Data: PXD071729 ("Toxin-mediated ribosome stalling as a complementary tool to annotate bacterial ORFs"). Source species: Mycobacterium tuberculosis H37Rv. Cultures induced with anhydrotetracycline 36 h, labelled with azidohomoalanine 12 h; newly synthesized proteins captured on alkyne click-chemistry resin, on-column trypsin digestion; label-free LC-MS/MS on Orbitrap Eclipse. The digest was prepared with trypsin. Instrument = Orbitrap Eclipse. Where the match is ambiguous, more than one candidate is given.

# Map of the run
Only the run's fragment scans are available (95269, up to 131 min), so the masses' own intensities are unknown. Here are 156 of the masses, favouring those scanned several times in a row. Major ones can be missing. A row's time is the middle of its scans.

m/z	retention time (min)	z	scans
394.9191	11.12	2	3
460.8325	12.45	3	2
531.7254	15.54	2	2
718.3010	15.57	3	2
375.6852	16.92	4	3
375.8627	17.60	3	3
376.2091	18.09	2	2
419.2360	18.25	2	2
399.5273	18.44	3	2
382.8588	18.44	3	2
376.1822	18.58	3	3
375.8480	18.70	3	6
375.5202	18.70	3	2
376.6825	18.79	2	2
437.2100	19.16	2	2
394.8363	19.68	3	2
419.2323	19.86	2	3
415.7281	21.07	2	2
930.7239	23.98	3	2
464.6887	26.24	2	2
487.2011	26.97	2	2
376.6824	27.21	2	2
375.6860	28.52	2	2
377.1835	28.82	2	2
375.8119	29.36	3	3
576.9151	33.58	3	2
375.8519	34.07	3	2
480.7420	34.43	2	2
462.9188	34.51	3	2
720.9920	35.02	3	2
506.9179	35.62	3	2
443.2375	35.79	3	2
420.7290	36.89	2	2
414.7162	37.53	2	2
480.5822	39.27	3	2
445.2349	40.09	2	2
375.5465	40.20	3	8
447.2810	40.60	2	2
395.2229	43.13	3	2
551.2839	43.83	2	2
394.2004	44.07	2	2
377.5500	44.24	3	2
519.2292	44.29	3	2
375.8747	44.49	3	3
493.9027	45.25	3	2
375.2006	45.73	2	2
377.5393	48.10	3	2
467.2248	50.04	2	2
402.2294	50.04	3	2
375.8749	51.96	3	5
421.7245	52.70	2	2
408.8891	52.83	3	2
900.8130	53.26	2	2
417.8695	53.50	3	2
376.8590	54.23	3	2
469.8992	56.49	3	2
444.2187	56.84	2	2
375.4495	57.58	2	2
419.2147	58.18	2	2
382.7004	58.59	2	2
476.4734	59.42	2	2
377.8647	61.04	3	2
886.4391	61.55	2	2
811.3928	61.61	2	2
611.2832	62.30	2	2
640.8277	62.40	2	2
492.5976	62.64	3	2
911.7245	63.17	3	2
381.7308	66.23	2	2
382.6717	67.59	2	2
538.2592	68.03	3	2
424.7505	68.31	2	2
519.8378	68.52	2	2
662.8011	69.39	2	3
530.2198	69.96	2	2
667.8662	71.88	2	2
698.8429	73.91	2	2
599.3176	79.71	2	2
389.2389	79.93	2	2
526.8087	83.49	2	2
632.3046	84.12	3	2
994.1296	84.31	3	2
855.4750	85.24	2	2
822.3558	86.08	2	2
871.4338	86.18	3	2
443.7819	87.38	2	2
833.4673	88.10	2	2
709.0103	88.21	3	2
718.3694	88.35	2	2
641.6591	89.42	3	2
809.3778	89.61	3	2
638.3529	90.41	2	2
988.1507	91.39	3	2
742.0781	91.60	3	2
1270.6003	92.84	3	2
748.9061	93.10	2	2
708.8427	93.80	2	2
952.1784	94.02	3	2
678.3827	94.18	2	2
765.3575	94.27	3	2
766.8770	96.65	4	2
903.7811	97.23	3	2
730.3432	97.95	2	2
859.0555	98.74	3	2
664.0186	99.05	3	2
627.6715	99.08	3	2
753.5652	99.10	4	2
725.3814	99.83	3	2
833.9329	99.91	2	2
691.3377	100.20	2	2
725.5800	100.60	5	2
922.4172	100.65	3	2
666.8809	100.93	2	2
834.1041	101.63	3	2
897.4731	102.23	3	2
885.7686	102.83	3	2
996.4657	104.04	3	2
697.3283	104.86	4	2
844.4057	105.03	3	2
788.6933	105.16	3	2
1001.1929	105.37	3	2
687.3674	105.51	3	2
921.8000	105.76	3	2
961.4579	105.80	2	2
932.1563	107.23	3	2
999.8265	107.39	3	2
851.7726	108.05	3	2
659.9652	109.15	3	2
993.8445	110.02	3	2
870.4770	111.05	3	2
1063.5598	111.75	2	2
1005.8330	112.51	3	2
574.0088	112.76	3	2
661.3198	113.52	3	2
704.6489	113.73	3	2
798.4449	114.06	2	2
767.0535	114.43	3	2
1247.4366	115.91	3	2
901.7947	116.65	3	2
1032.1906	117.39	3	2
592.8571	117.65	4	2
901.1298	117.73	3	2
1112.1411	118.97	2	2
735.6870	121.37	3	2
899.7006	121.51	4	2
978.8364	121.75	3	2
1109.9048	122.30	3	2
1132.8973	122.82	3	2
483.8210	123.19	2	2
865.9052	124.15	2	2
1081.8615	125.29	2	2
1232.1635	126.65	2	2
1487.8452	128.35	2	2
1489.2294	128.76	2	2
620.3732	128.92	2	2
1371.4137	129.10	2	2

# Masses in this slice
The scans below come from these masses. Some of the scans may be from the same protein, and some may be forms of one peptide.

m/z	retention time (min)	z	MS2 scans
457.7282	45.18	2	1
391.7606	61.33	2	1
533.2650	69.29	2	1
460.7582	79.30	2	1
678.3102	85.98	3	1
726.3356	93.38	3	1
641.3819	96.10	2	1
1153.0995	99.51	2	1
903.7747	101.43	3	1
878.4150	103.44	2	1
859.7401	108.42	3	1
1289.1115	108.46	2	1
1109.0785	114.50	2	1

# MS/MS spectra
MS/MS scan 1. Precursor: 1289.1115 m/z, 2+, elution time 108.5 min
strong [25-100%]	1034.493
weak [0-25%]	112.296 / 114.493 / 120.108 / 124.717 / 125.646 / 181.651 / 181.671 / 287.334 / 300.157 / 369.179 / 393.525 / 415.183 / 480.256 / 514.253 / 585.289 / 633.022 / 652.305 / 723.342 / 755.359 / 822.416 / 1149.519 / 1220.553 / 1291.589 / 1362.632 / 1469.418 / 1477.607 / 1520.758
Peaks accounted for: 480.256 = y4 | 652.305 = y6 +GD | 723.342 = y7 +A | 822.416 = y8 +V | 1034.493 = y10 +PD | 1149.519 = y11 +D | 1220.553 = y12 +A | 1291.589 = y13 +A | 1362.632 = y14 +A | 300.157 = b3 +DAI | 415.183 = b4 +D | 514.253 = b5 +V | 585.289 = b6 +A | 755.359 = b8-H2O
ID: DAIDVATSLVDDAAADPDVAGDAFSR 0.90

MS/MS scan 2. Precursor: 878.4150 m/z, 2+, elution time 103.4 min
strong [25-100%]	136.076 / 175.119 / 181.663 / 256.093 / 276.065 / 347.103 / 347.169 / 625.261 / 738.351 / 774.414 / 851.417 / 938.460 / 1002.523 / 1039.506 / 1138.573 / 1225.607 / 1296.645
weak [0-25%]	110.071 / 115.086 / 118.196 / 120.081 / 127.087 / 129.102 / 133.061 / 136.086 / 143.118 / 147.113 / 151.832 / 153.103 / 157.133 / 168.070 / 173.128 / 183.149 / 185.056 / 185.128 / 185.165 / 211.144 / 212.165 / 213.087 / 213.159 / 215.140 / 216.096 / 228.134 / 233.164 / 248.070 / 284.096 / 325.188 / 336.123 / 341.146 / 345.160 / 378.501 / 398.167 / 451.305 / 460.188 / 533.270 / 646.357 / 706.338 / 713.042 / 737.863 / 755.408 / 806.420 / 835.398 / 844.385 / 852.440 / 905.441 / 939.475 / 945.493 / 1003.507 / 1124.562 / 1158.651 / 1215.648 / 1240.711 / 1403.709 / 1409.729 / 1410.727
Peaks accounted for: 175.119 = y1 +R | 347.169 = y3 +GD | 625.261 = y5 +YD | 738.351 = y6 +I | 851.417 = y7 +L | 938.460 = y8 +S | 1039.506 = y9 +T | 1138.573 = y10 +V | 1225.607 = y11 +S | 1296.645 = y12 +A | 1409.729 = y13 +L | 276.065 = b2 +DC[Carbamidomethyl] | 347.103 = b3 +A | 460.188 = b4 +L | 248.070 = a2 | 157.133 = internal AL-CO | 185.128 = internal AL | 345.160 = internal C[Carbamidomethyl]AL | 136.076 = immonium Y | 1410.727 = y13 13C
ID: DC[Carbamidomethyl]ALASVTSLIYDGDR 0.99

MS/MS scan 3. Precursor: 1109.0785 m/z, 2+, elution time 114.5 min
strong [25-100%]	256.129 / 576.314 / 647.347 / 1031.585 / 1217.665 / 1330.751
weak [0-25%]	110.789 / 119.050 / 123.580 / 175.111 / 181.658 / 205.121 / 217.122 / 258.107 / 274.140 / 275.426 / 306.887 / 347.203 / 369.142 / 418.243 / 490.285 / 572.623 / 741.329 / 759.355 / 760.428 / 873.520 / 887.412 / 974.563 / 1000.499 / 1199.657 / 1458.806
Peaks accounted for: 347.203 = y3 +ATR | 418.243 = y4 +A | 576.314 = y6 +SA | 647.347 = y7 +A | 760.428 = y8 +L | 873.520 = y9 +L | 974.563 = y10 +T | 1031.585 = y11 +G | 1217.665 = y12 +W | 1330.751 = y13 +L | 1458.806 = y14 +Q | 274.140 = b3 +SSV | 759.355 = b7 | 887.412 = b8 +Q | 1000.499 = b9 +L | 1199.657 = y12-H2O | 256.129 = b3-H2O | 258.107 = internal QE
ID: SSVLDQEQLWGTLLASAAATR 0.99

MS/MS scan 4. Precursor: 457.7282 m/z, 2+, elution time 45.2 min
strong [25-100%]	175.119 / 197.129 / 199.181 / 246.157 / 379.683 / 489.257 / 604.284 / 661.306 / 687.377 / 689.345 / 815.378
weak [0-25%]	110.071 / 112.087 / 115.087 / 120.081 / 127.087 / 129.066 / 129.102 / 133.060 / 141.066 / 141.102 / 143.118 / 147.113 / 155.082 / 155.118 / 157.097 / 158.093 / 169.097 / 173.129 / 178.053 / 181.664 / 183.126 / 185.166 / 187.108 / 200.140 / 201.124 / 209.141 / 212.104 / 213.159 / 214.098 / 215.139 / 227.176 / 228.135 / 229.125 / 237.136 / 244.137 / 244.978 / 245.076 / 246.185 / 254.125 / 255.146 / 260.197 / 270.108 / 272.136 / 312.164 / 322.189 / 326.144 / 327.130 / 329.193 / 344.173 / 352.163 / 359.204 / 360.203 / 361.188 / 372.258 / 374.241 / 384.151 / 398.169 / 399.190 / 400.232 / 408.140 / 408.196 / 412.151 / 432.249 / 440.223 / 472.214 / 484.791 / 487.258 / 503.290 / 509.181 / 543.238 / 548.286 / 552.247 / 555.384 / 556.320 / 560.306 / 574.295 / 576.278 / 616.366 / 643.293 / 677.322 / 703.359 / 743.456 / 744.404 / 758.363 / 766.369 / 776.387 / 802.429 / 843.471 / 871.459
Peaks accounted for: 175.119 = y1 +R | 489.257 = y4 +GAW | 604.284 = y5 +D | 661.306 = y6 +G | 758.363 = y7 +P | 379.683 = y7^2 | 815.378 = y8 +G | 408.196 = y8^2 | 157.097 = b2 +VG | 158.093 = y1-NH3 | 344.173 = y2-NH3 | 643.293 = y6-H2O | 399.190 = y8-H2O^2 | 129.102 = a2 | 212.104 = internal GPG | 270.108 = internal PGD | 327.130 = internal GPGD | 398.169 = internal PGDGA | 112.087 = immonium R-NH3
ID: VGPGDGAWR 0.99
Probably mixed in: ILEGENLK, 2+, precursor 458.26. Ions: 147.113 = y1 | 227.176 = b2 | 260.197 = y2 | 374.241 = y3 | 560.306 = y5 | 689.345 = y6 | 802.429 = y7

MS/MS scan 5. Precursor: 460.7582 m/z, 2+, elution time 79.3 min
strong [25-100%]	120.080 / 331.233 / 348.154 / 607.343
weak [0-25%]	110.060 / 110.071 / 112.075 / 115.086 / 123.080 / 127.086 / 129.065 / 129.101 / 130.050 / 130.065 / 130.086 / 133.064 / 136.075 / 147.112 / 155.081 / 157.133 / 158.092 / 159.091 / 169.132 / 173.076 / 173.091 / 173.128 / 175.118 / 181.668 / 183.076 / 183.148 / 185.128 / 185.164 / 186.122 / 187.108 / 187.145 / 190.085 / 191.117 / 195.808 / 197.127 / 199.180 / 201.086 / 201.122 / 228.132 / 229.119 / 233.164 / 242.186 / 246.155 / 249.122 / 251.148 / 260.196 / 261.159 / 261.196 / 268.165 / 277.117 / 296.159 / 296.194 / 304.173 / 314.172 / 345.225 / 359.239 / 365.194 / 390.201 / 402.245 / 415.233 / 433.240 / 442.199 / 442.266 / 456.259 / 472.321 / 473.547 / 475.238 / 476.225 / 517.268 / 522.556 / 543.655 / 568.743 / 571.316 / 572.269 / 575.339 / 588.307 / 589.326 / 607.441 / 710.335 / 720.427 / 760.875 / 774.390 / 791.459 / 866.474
Peaks accounted for: 147.112 = y1 +K | 260.196 = y2 +L | 331.233 = y3 +A | 607.343 = y5 +FE | 304.173 = y5^2 | 720.427 = y6 +I | 791.459 = y7 +A | 201.086 = b2 +EA | 314.172 = b3 +I | 129.101 = y1-H2O | 130.086 = y1-NH3 | 242.186 = y2-H2O | 442.266 = y4-H2O | 589.326 = y5-H2O | 183.076 = b2-H2O | 296.159 = b3-H2O | 572.269 = b5-H2O | 173.091 = a2 | 157.133 = internal AI-CO | 185.128 = internal AI | 233.164 = internal IF-CO | 249.122 = internal FE-CO | 261.159 = internal IF | 277.117 = internal FE | 348.154 = internal FEA | 390.201 = internal IFE | 120.080 = immonium F
ID: EAIFEALK 0.99

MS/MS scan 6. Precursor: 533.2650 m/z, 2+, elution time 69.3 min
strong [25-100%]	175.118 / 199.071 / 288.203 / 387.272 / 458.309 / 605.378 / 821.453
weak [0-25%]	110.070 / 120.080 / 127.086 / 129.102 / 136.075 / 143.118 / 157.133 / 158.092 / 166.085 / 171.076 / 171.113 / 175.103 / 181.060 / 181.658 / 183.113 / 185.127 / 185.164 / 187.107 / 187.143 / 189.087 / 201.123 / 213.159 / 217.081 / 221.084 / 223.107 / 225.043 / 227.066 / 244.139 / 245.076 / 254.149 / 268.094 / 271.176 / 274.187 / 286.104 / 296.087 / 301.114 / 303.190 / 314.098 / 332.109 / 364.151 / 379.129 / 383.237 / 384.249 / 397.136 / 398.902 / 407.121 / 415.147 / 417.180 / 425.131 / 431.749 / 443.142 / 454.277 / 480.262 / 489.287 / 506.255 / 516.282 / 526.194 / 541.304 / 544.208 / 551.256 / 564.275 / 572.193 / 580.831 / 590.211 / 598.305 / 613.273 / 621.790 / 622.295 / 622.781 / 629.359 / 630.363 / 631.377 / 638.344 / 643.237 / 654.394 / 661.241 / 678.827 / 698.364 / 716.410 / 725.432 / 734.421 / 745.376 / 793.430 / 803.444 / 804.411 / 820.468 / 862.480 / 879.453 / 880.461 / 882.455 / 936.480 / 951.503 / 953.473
Peaks accounted for: 175.118 = y1 +R | 288.203 = y2 +L | 387.272 = y3 +V | 458.309 = y4 +A | 605.378 = y5 +F | 303.190 = y5^2 | 734.421 = y6 +E | 821.453 = y7 +S | 936.480 = y8 +D | 245.076 = b2 +ED | 332.109 = b3 +S | 158.092 = y1-NH3 | 271.176 = y2-NH3 | 716.410 = y6-H2O | 803.444 = y7-H2O | 227.066 = b2-H2O | 314.098 = b3-H2O | 443.142 = b4-H2O | 590.211 = b5-H2O | 661.241 = b6-H2O | 217.081 = a2 | 143.118 = internal AV-CO | 171.113 = internal AV | 185.164 = internal VL-CO | 213.159 = internal VL | 364.151 = internal SEF | 120.080 = immonium F
ID: EDSEFAVLR 0.99

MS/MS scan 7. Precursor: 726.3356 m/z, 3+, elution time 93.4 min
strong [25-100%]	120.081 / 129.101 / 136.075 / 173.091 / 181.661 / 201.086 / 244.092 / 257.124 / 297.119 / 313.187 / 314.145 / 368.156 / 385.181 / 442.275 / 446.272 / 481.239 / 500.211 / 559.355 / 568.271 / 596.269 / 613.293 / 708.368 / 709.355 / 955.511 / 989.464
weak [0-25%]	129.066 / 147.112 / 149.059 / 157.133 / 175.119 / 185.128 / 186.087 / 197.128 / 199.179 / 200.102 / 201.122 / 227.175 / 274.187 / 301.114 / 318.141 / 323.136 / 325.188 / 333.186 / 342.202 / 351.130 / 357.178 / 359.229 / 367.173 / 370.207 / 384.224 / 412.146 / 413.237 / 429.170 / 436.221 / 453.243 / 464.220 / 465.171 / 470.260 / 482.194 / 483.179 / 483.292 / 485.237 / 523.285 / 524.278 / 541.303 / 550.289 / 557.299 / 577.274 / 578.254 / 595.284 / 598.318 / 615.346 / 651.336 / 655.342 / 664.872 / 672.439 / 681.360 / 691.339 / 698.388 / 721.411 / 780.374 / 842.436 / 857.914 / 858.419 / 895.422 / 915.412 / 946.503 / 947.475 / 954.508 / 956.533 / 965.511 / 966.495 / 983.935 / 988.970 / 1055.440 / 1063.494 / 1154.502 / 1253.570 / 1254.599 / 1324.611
Peaks accounted for: 175.119 = y1 +R | 274.187 = y2 +V | 550.289 = y4 +FE | 651.336 = y5 +T | 780.374 = y6 +E | 895.422 = y7 +D | 1055.440 = y8 +C[Carbamidomethyl] | 1154.502 = y9 +V | 1253.570 = y10 +V | 1324.611 = y11 +A | 857.914 = y15^2 | 915.412 = y16^2 +D | 988.970 = y17^2 +F | 201.086 = b2 +AE | 173.091 = a2 | 120.081 = immonium F | 858.419 = y15^2 13C
ID: AEFDGPVHAVVC[Carbamidomethyl]DETFEVR 0.90

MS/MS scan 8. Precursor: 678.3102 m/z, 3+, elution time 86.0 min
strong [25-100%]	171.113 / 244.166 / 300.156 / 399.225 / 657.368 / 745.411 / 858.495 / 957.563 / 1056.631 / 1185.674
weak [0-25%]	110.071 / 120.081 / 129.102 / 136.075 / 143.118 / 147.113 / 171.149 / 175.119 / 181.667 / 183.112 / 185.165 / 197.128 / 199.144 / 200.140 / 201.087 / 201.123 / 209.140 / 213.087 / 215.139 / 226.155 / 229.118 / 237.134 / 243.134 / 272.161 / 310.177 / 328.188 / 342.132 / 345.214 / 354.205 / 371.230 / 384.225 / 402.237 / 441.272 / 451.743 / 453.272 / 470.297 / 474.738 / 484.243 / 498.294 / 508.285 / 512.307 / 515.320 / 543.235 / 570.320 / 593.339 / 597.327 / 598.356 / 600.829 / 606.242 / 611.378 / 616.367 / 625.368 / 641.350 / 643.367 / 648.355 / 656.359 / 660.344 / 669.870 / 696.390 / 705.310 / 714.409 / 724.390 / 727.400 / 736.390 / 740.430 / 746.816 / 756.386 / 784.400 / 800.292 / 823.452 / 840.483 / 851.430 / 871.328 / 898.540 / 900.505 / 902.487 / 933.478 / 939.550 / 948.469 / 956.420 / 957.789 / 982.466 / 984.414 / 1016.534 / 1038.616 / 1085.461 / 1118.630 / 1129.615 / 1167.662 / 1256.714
Peaks accounted for: none
ID: none found
A peptide near this m/z would explain some peaks: VAEVVLETLGTPK, 2+, precursor 678.39. Ions: 147.113 = y1 | 171.113 = b2 | 244.166 = y2 | 300.156 = b3 | 345.214 = y3 | 399.225 = b4 | 402.237 = y4 | 498.294 = b5 | 515.320 = y5 | 611.378 = b6 | 616.367 = y6 | 745.411 = y7 | 858.495 = y8 | 957.563 = y9 | 1056.631 = y10 | 1185.674 = y11 | 1256.714 = y12

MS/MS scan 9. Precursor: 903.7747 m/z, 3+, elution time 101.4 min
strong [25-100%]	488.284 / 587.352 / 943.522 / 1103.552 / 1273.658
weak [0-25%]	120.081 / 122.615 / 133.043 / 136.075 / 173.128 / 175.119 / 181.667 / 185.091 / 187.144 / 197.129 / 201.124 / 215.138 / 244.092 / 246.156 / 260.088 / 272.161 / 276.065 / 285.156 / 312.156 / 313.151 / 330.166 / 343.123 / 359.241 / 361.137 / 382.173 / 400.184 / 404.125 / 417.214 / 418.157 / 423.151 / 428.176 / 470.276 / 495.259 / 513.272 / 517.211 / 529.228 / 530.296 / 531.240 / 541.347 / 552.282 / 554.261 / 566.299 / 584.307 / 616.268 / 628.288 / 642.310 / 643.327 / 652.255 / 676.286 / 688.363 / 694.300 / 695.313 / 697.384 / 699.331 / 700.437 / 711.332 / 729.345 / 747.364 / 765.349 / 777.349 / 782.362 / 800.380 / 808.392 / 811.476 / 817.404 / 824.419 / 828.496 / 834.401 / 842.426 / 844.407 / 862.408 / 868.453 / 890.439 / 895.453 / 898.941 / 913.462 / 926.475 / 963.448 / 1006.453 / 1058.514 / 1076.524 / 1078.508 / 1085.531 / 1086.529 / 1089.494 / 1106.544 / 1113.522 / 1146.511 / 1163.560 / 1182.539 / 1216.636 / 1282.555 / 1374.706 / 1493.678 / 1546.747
Peaks accounted for: 175.119 = y1 +R | 246.156 = y2 +A | 359.241 = y3 +L | 488.284 = y4 +E | 587.352 = y5 +V | 700.437 = y6 +L | 828.496 = y7 +Q | 943.522 = y8 +D | 1103.552 = y9 +C[Carbamidomethyl] | 552.282 = y9^2 | 1216.636 = y10 +I | 1273.658 = y11 +G | 1374.706 = y12 +T | 1546.747 = y14 +GD | 817.404 = y15^2 +S | 215.138 = b2 +IT | 330.166 = b3 +D | 642.310 = b7 | 729.345 = b8 +S | 842.426 = b9 +L | 913.462 = b10 +A | 1076.524 = b11 +Y | 1163.560 = b12 +S | 1493.678 = b16 | 470.276 = y4-H2O | 811.476 = y7-NH3 | 1086.529 = y9-NH3 | 808.392 = y15-H2O^2 | 197.129 = b2-H2O | 312.156 = b3-H2O | 711.332 = b8-H2O | 824.419 = b9-H2O | 895.453 = b10-H2O | 1058.514 = b11-H2O | 187.144 = a2 | 173.128 = internal SL-CO | 185.091 = internal PS | 201.124 = internal SL | 244.092 = internal DQ | 260.088 = internal SGD | 272.161 = internal ASL | 276.065 = internal C[Carbamidomethyl]D | 313.151 = internal PSGA | 361.137 = internal SGDT | 400.184 = internal PSGAS | 404.125 = internal C[Carbamidomethyl]DQ | 423.151 = internal YSGD | 517.211 = internal IC[Carbamidomethyl]DQ | 133.043 = immonium C(cam) | 136.075 = immonium Y
ID: ITDPSGASLAYSGDTGIC[Carbamidomethyl]DQLVELAR 0.99

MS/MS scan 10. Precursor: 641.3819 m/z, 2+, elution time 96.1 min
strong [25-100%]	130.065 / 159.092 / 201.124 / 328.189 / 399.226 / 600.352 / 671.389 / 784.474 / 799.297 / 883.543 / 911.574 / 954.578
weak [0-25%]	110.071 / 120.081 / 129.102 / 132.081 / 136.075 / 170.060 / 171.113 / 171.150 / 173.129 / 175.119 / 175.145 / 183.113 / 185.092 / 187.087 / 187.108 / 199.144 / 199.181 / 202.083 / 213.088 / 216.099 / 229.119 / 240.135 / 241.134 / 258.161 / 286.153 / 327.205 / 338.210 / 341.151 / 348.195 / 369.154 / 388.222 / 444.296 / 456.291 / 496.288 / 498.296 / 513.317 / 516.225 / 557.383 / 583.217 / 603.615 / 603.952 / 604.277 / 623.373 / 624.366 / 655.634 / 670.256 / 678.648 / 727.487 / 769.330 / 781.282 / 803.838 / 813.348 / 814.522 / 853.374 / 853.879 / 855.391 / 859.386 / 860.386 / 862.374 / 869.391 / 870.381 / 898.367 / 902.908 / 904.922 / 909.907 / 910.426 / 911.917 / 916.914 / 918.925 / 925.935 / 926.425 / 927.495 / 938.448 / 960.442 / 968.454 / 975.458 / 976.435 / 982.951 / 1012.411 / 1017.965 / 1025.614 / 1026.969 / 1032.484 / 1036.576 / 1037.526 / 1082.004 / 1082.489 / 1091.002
Peaks accounted for: 175.119 = y1 +R | 513.317 = y4 +PLQ | 600.352 = y5 +S | 671.389 = y6 +A | 784.474 = y7 +I | 883.543 = y8 +V | 954.578 = y9 +A | 229.119 = b2 +DI | 328.189 = b3 +V | 399.226 = b4 +A | 498.296 = b5 +V | 286.153 = y2-NH3 | 496.288 = y4-NH3 | 201.124 = a2
ID: DIVAVIASPLQR 0.99
Probably mixed in: GHGTDDSEVNPSGILGLVR, 3+, precursor 641.66. Ions: 444.296 = y4 | 557.383 = y5 | 583.217 = b6 | 727.487 = y7 | 814.522 = y8 | 911.574 = y9 | 1025.614 = y10

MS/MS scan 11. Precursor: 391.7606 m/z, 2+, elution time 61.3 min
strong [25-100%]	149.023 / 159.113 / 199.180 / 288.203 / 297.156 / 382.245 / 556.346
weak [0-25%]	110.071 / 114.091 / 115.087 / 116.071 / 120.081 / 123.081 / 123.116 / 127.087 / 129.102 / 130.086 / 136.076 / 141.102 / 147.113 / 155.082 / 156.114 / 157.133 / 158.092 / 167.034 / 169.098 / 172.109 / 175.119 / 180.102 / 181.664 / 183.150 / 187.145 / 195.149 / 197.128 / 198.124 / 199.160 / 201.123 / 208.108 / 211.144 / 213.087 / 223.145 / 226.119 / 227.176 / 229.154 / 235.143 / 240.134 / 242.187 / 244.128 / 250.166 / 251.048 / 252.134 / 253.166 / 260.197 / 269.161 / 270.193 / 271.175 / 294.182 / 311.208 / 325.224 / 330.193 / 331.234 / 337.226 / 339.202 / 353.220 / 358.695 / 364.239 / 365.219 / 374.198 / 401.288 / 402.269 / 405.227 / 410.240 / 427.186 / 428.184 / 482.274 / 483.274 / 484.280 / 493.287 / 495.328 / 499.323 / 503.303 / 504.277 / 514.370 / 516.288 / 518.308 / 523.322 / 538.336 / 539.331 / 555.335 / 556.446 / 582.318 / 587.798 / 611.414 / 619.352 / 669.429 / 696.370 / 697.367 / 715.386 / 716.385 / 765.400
Peaks accounted for: 147.113 = y1 +K | 260.197 = y2 +L | 331.234 = y3 +A | 402.269 = y4 +A | 499.323 = y5 +P | 250.166 = y5^2 | 556.346 = y6 +G | 669.429 = y7 +I | 227.176 = b2 +LI | 523.322 = b6 | 129.102 = y1-H2O | 130.086 = y1-NH3 | 242.187 = y2-H2O | 199.180 = a2 | 495.328 = a6 | 226.119 = internal GPA | 240.134 = internal PAA | 297.156 = internal GPAA | 339.202 = internal IGPA | 353.220 = internal PAAL
ID: LIGPAALK 0.99

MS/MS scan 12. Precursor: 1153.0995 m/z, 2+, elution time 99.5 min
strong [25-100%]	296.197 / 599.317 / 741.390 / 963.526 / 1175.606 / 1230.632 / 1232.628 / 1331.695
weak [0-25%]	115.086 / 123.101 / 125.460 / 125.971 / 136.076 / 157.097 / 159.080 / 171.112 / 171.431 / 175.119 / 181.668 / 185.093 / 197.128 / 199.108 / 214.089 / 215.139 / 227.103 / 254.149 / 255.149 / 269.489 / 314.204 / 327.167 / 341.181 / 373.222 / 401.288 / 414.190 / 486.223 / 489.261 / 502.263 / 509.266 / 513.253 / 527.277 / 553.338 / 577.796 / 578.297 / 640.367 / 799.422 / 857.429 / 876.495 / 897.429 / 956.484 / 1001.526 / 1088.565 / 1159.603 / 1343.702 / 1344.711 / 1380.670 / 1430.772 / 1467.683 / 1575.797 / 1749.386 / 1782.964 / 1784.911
Peaks accounted for: 175.119 = y1 +R | 401.288 = y3 +LL | 876.495 = y8 | 963.526 = y9 +S | 1175.606 = y11 +PD | 1232.628 = y12 +G | 1331.695 = y13 +V | 1430.772 = y14 +V | 215.139 = b2 +IT | 314.204 = b3 +V | 197.128 = b2-H2O | 296.197 = b3-H2O | 956.484 = b10-H2O | 157.097 = internal VG | 171.112 = internal LG | 185.093 = internal SP | 254.149 = internal VGP | 136.076 = immonium Y
ID: ITVLGC[Carbamidomethyl]SGSVVGPDSPASGYLLR 0.90

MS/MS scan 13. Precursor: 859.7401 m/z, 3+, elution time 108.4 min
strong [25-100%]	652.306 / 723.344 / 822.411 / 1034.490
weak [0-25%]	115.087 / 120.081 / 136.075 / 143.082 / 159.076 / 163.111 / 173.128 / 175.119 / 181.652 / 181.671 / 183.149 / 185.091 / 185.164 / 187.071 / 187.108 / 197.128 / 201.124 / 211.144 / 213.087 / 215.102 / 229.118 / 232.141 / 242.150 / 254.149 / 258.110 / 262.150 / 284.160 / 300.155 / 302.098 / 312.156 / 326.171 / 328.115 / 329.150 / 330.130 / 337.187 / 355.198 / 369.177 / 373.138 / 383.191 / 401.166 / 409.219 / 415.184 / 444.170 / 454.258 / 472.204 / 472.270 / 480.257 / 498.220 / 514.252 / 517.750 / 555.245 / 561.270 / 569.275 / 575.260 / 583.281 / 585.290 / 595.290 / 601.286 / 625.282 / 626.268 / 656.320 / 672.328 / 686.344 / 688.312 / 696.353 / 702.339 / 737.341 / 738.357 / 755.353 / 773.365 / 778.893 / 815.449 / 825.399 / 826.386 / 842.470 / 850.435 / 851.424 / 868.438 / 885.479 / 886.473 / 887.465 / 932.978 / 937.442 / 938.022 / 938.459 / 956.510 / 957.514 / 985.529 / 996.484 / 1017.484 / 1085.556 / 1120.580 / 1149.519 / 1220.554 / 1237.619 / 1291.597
The same neutral mass as scan 1, in a different charge state and at about the same time. Recurring here: scan 1's y4, y6, y7, y8, y10, y11, y12 and y13.
Peaks accounted for: 175.119 = y1 +R | 262.150 = y2 +S | 409.219 = y3 +F | 480.257 = y4 +A | 595.290 = y5 +D | 652.306 = y6 +G | 723.344 = y7 +A | 822.411 = y8 +V | 937.442 = y9 +D | 1034.490 = y10 +P | 517.750 = y10^2 | 1149.519 = y11 +D | 575.260 = y11^2 | 1220.554 = y12 +A | 1291.597 = y13 +A | 187.071 = b2 +DA | 300.155 = b3 +I | 415.184 = b4 +D | 514.252 = b5 +V | 585.290 = b6 +A | 686.344 = b7 +T | 773.365 = b8 +S | 985.529 = b10 +LV | 755.353 = b8-H2O | 868.438 = b9-H2O | 159.076 = a2 | 115.087 = internal AA-CO | 143.082 = internal AA | 173.128 = internal SL-CO | 185.091 = internal DP-CO | 187.108 = internal DV-CO | 201.124 = internal SL | 213.087 = internal DP | 215.102 = internal DV | 229.118 = internal ID | 258.110 = internal DAA | 302.098 = internal DDA | 312.156 = internal PDV | 328.115 = internal DPD | 330.130 = internal VDD | 373.138 = internal DDAA | 383.191 = internal PDVA | 401.166 = internal VDDA | 555.245 = internal PDVAGD | 120.081 = immonium F
ID: DAIDVATSLVDDAAADPDVAGDAFSR 0.99

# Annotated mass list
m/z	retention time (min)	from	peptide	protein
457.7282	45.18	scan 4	VGPGDGAWR	Rv0525 (or a close relative)
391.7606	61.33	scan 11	LIGPAALK	echA18
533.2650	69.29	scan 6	EDSEFAVLR	folC
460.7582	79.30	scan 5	EAIFEALK	ahpD
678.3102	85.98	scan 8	no label	-
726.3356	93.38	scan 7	AEFDGPVHAVVC[Carbamidomethyl]DETFEVR	Rv1339
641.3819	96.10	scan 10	DIVAVIASPLQR	Rv0525 (or a close relative)
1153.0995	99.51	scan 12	ITVLGC[Carbamidomethyl]SGSVVGPDSPASGYLLR	Rv1339
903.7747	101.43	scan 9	ITDPSGASLAYSGDTGIC[Carbamidomethyl]DQLVELAR	Rv1339
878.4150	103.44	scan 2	DC[Carbamidomethyl]ALASVTSLIYDGDR	Rv0525 (or a close relative)
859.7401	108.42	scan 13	DAIDVATSLVDDAAADPDVAGDAFSR	folC
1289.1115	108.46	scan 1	DAIDVATSLVDDAAADPDVAGDAFSR	folC
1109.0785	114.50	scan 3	SSVLDQEQLWGTLLASAAATR	ahpD

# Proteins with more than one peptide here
- Scans 1, 6 and 13: 2 peptides of Dihydrofolate synthase/folylpolyglutamate synthase (folC, I6Y0R5). These scans cover residues 259-267 and 438-463 of its 487 residues.
- Scans 2, 4 and 10: 3 peptides of Uncharacterized protein Rv0525 (Rv0525, O06391). These scans cover residues 50-61, 95-103 and 175-190 of its 202 residues. Each could also come from a close relative.
- Scans 3 and 5: 2 peptides of Alkyl hydroperoxide reductase AhpD (ahpD, P9WQB5). These scans cover residues 27-47 and 149-156 of its 177 residues.
- Scans 7, 9 and 12: 3 peptides of Uncharacterized protein Rv1339 (Rv1339, P9WGC1). These scans cover residues 20-42, 167-192 and 252-270 of its 273 residues.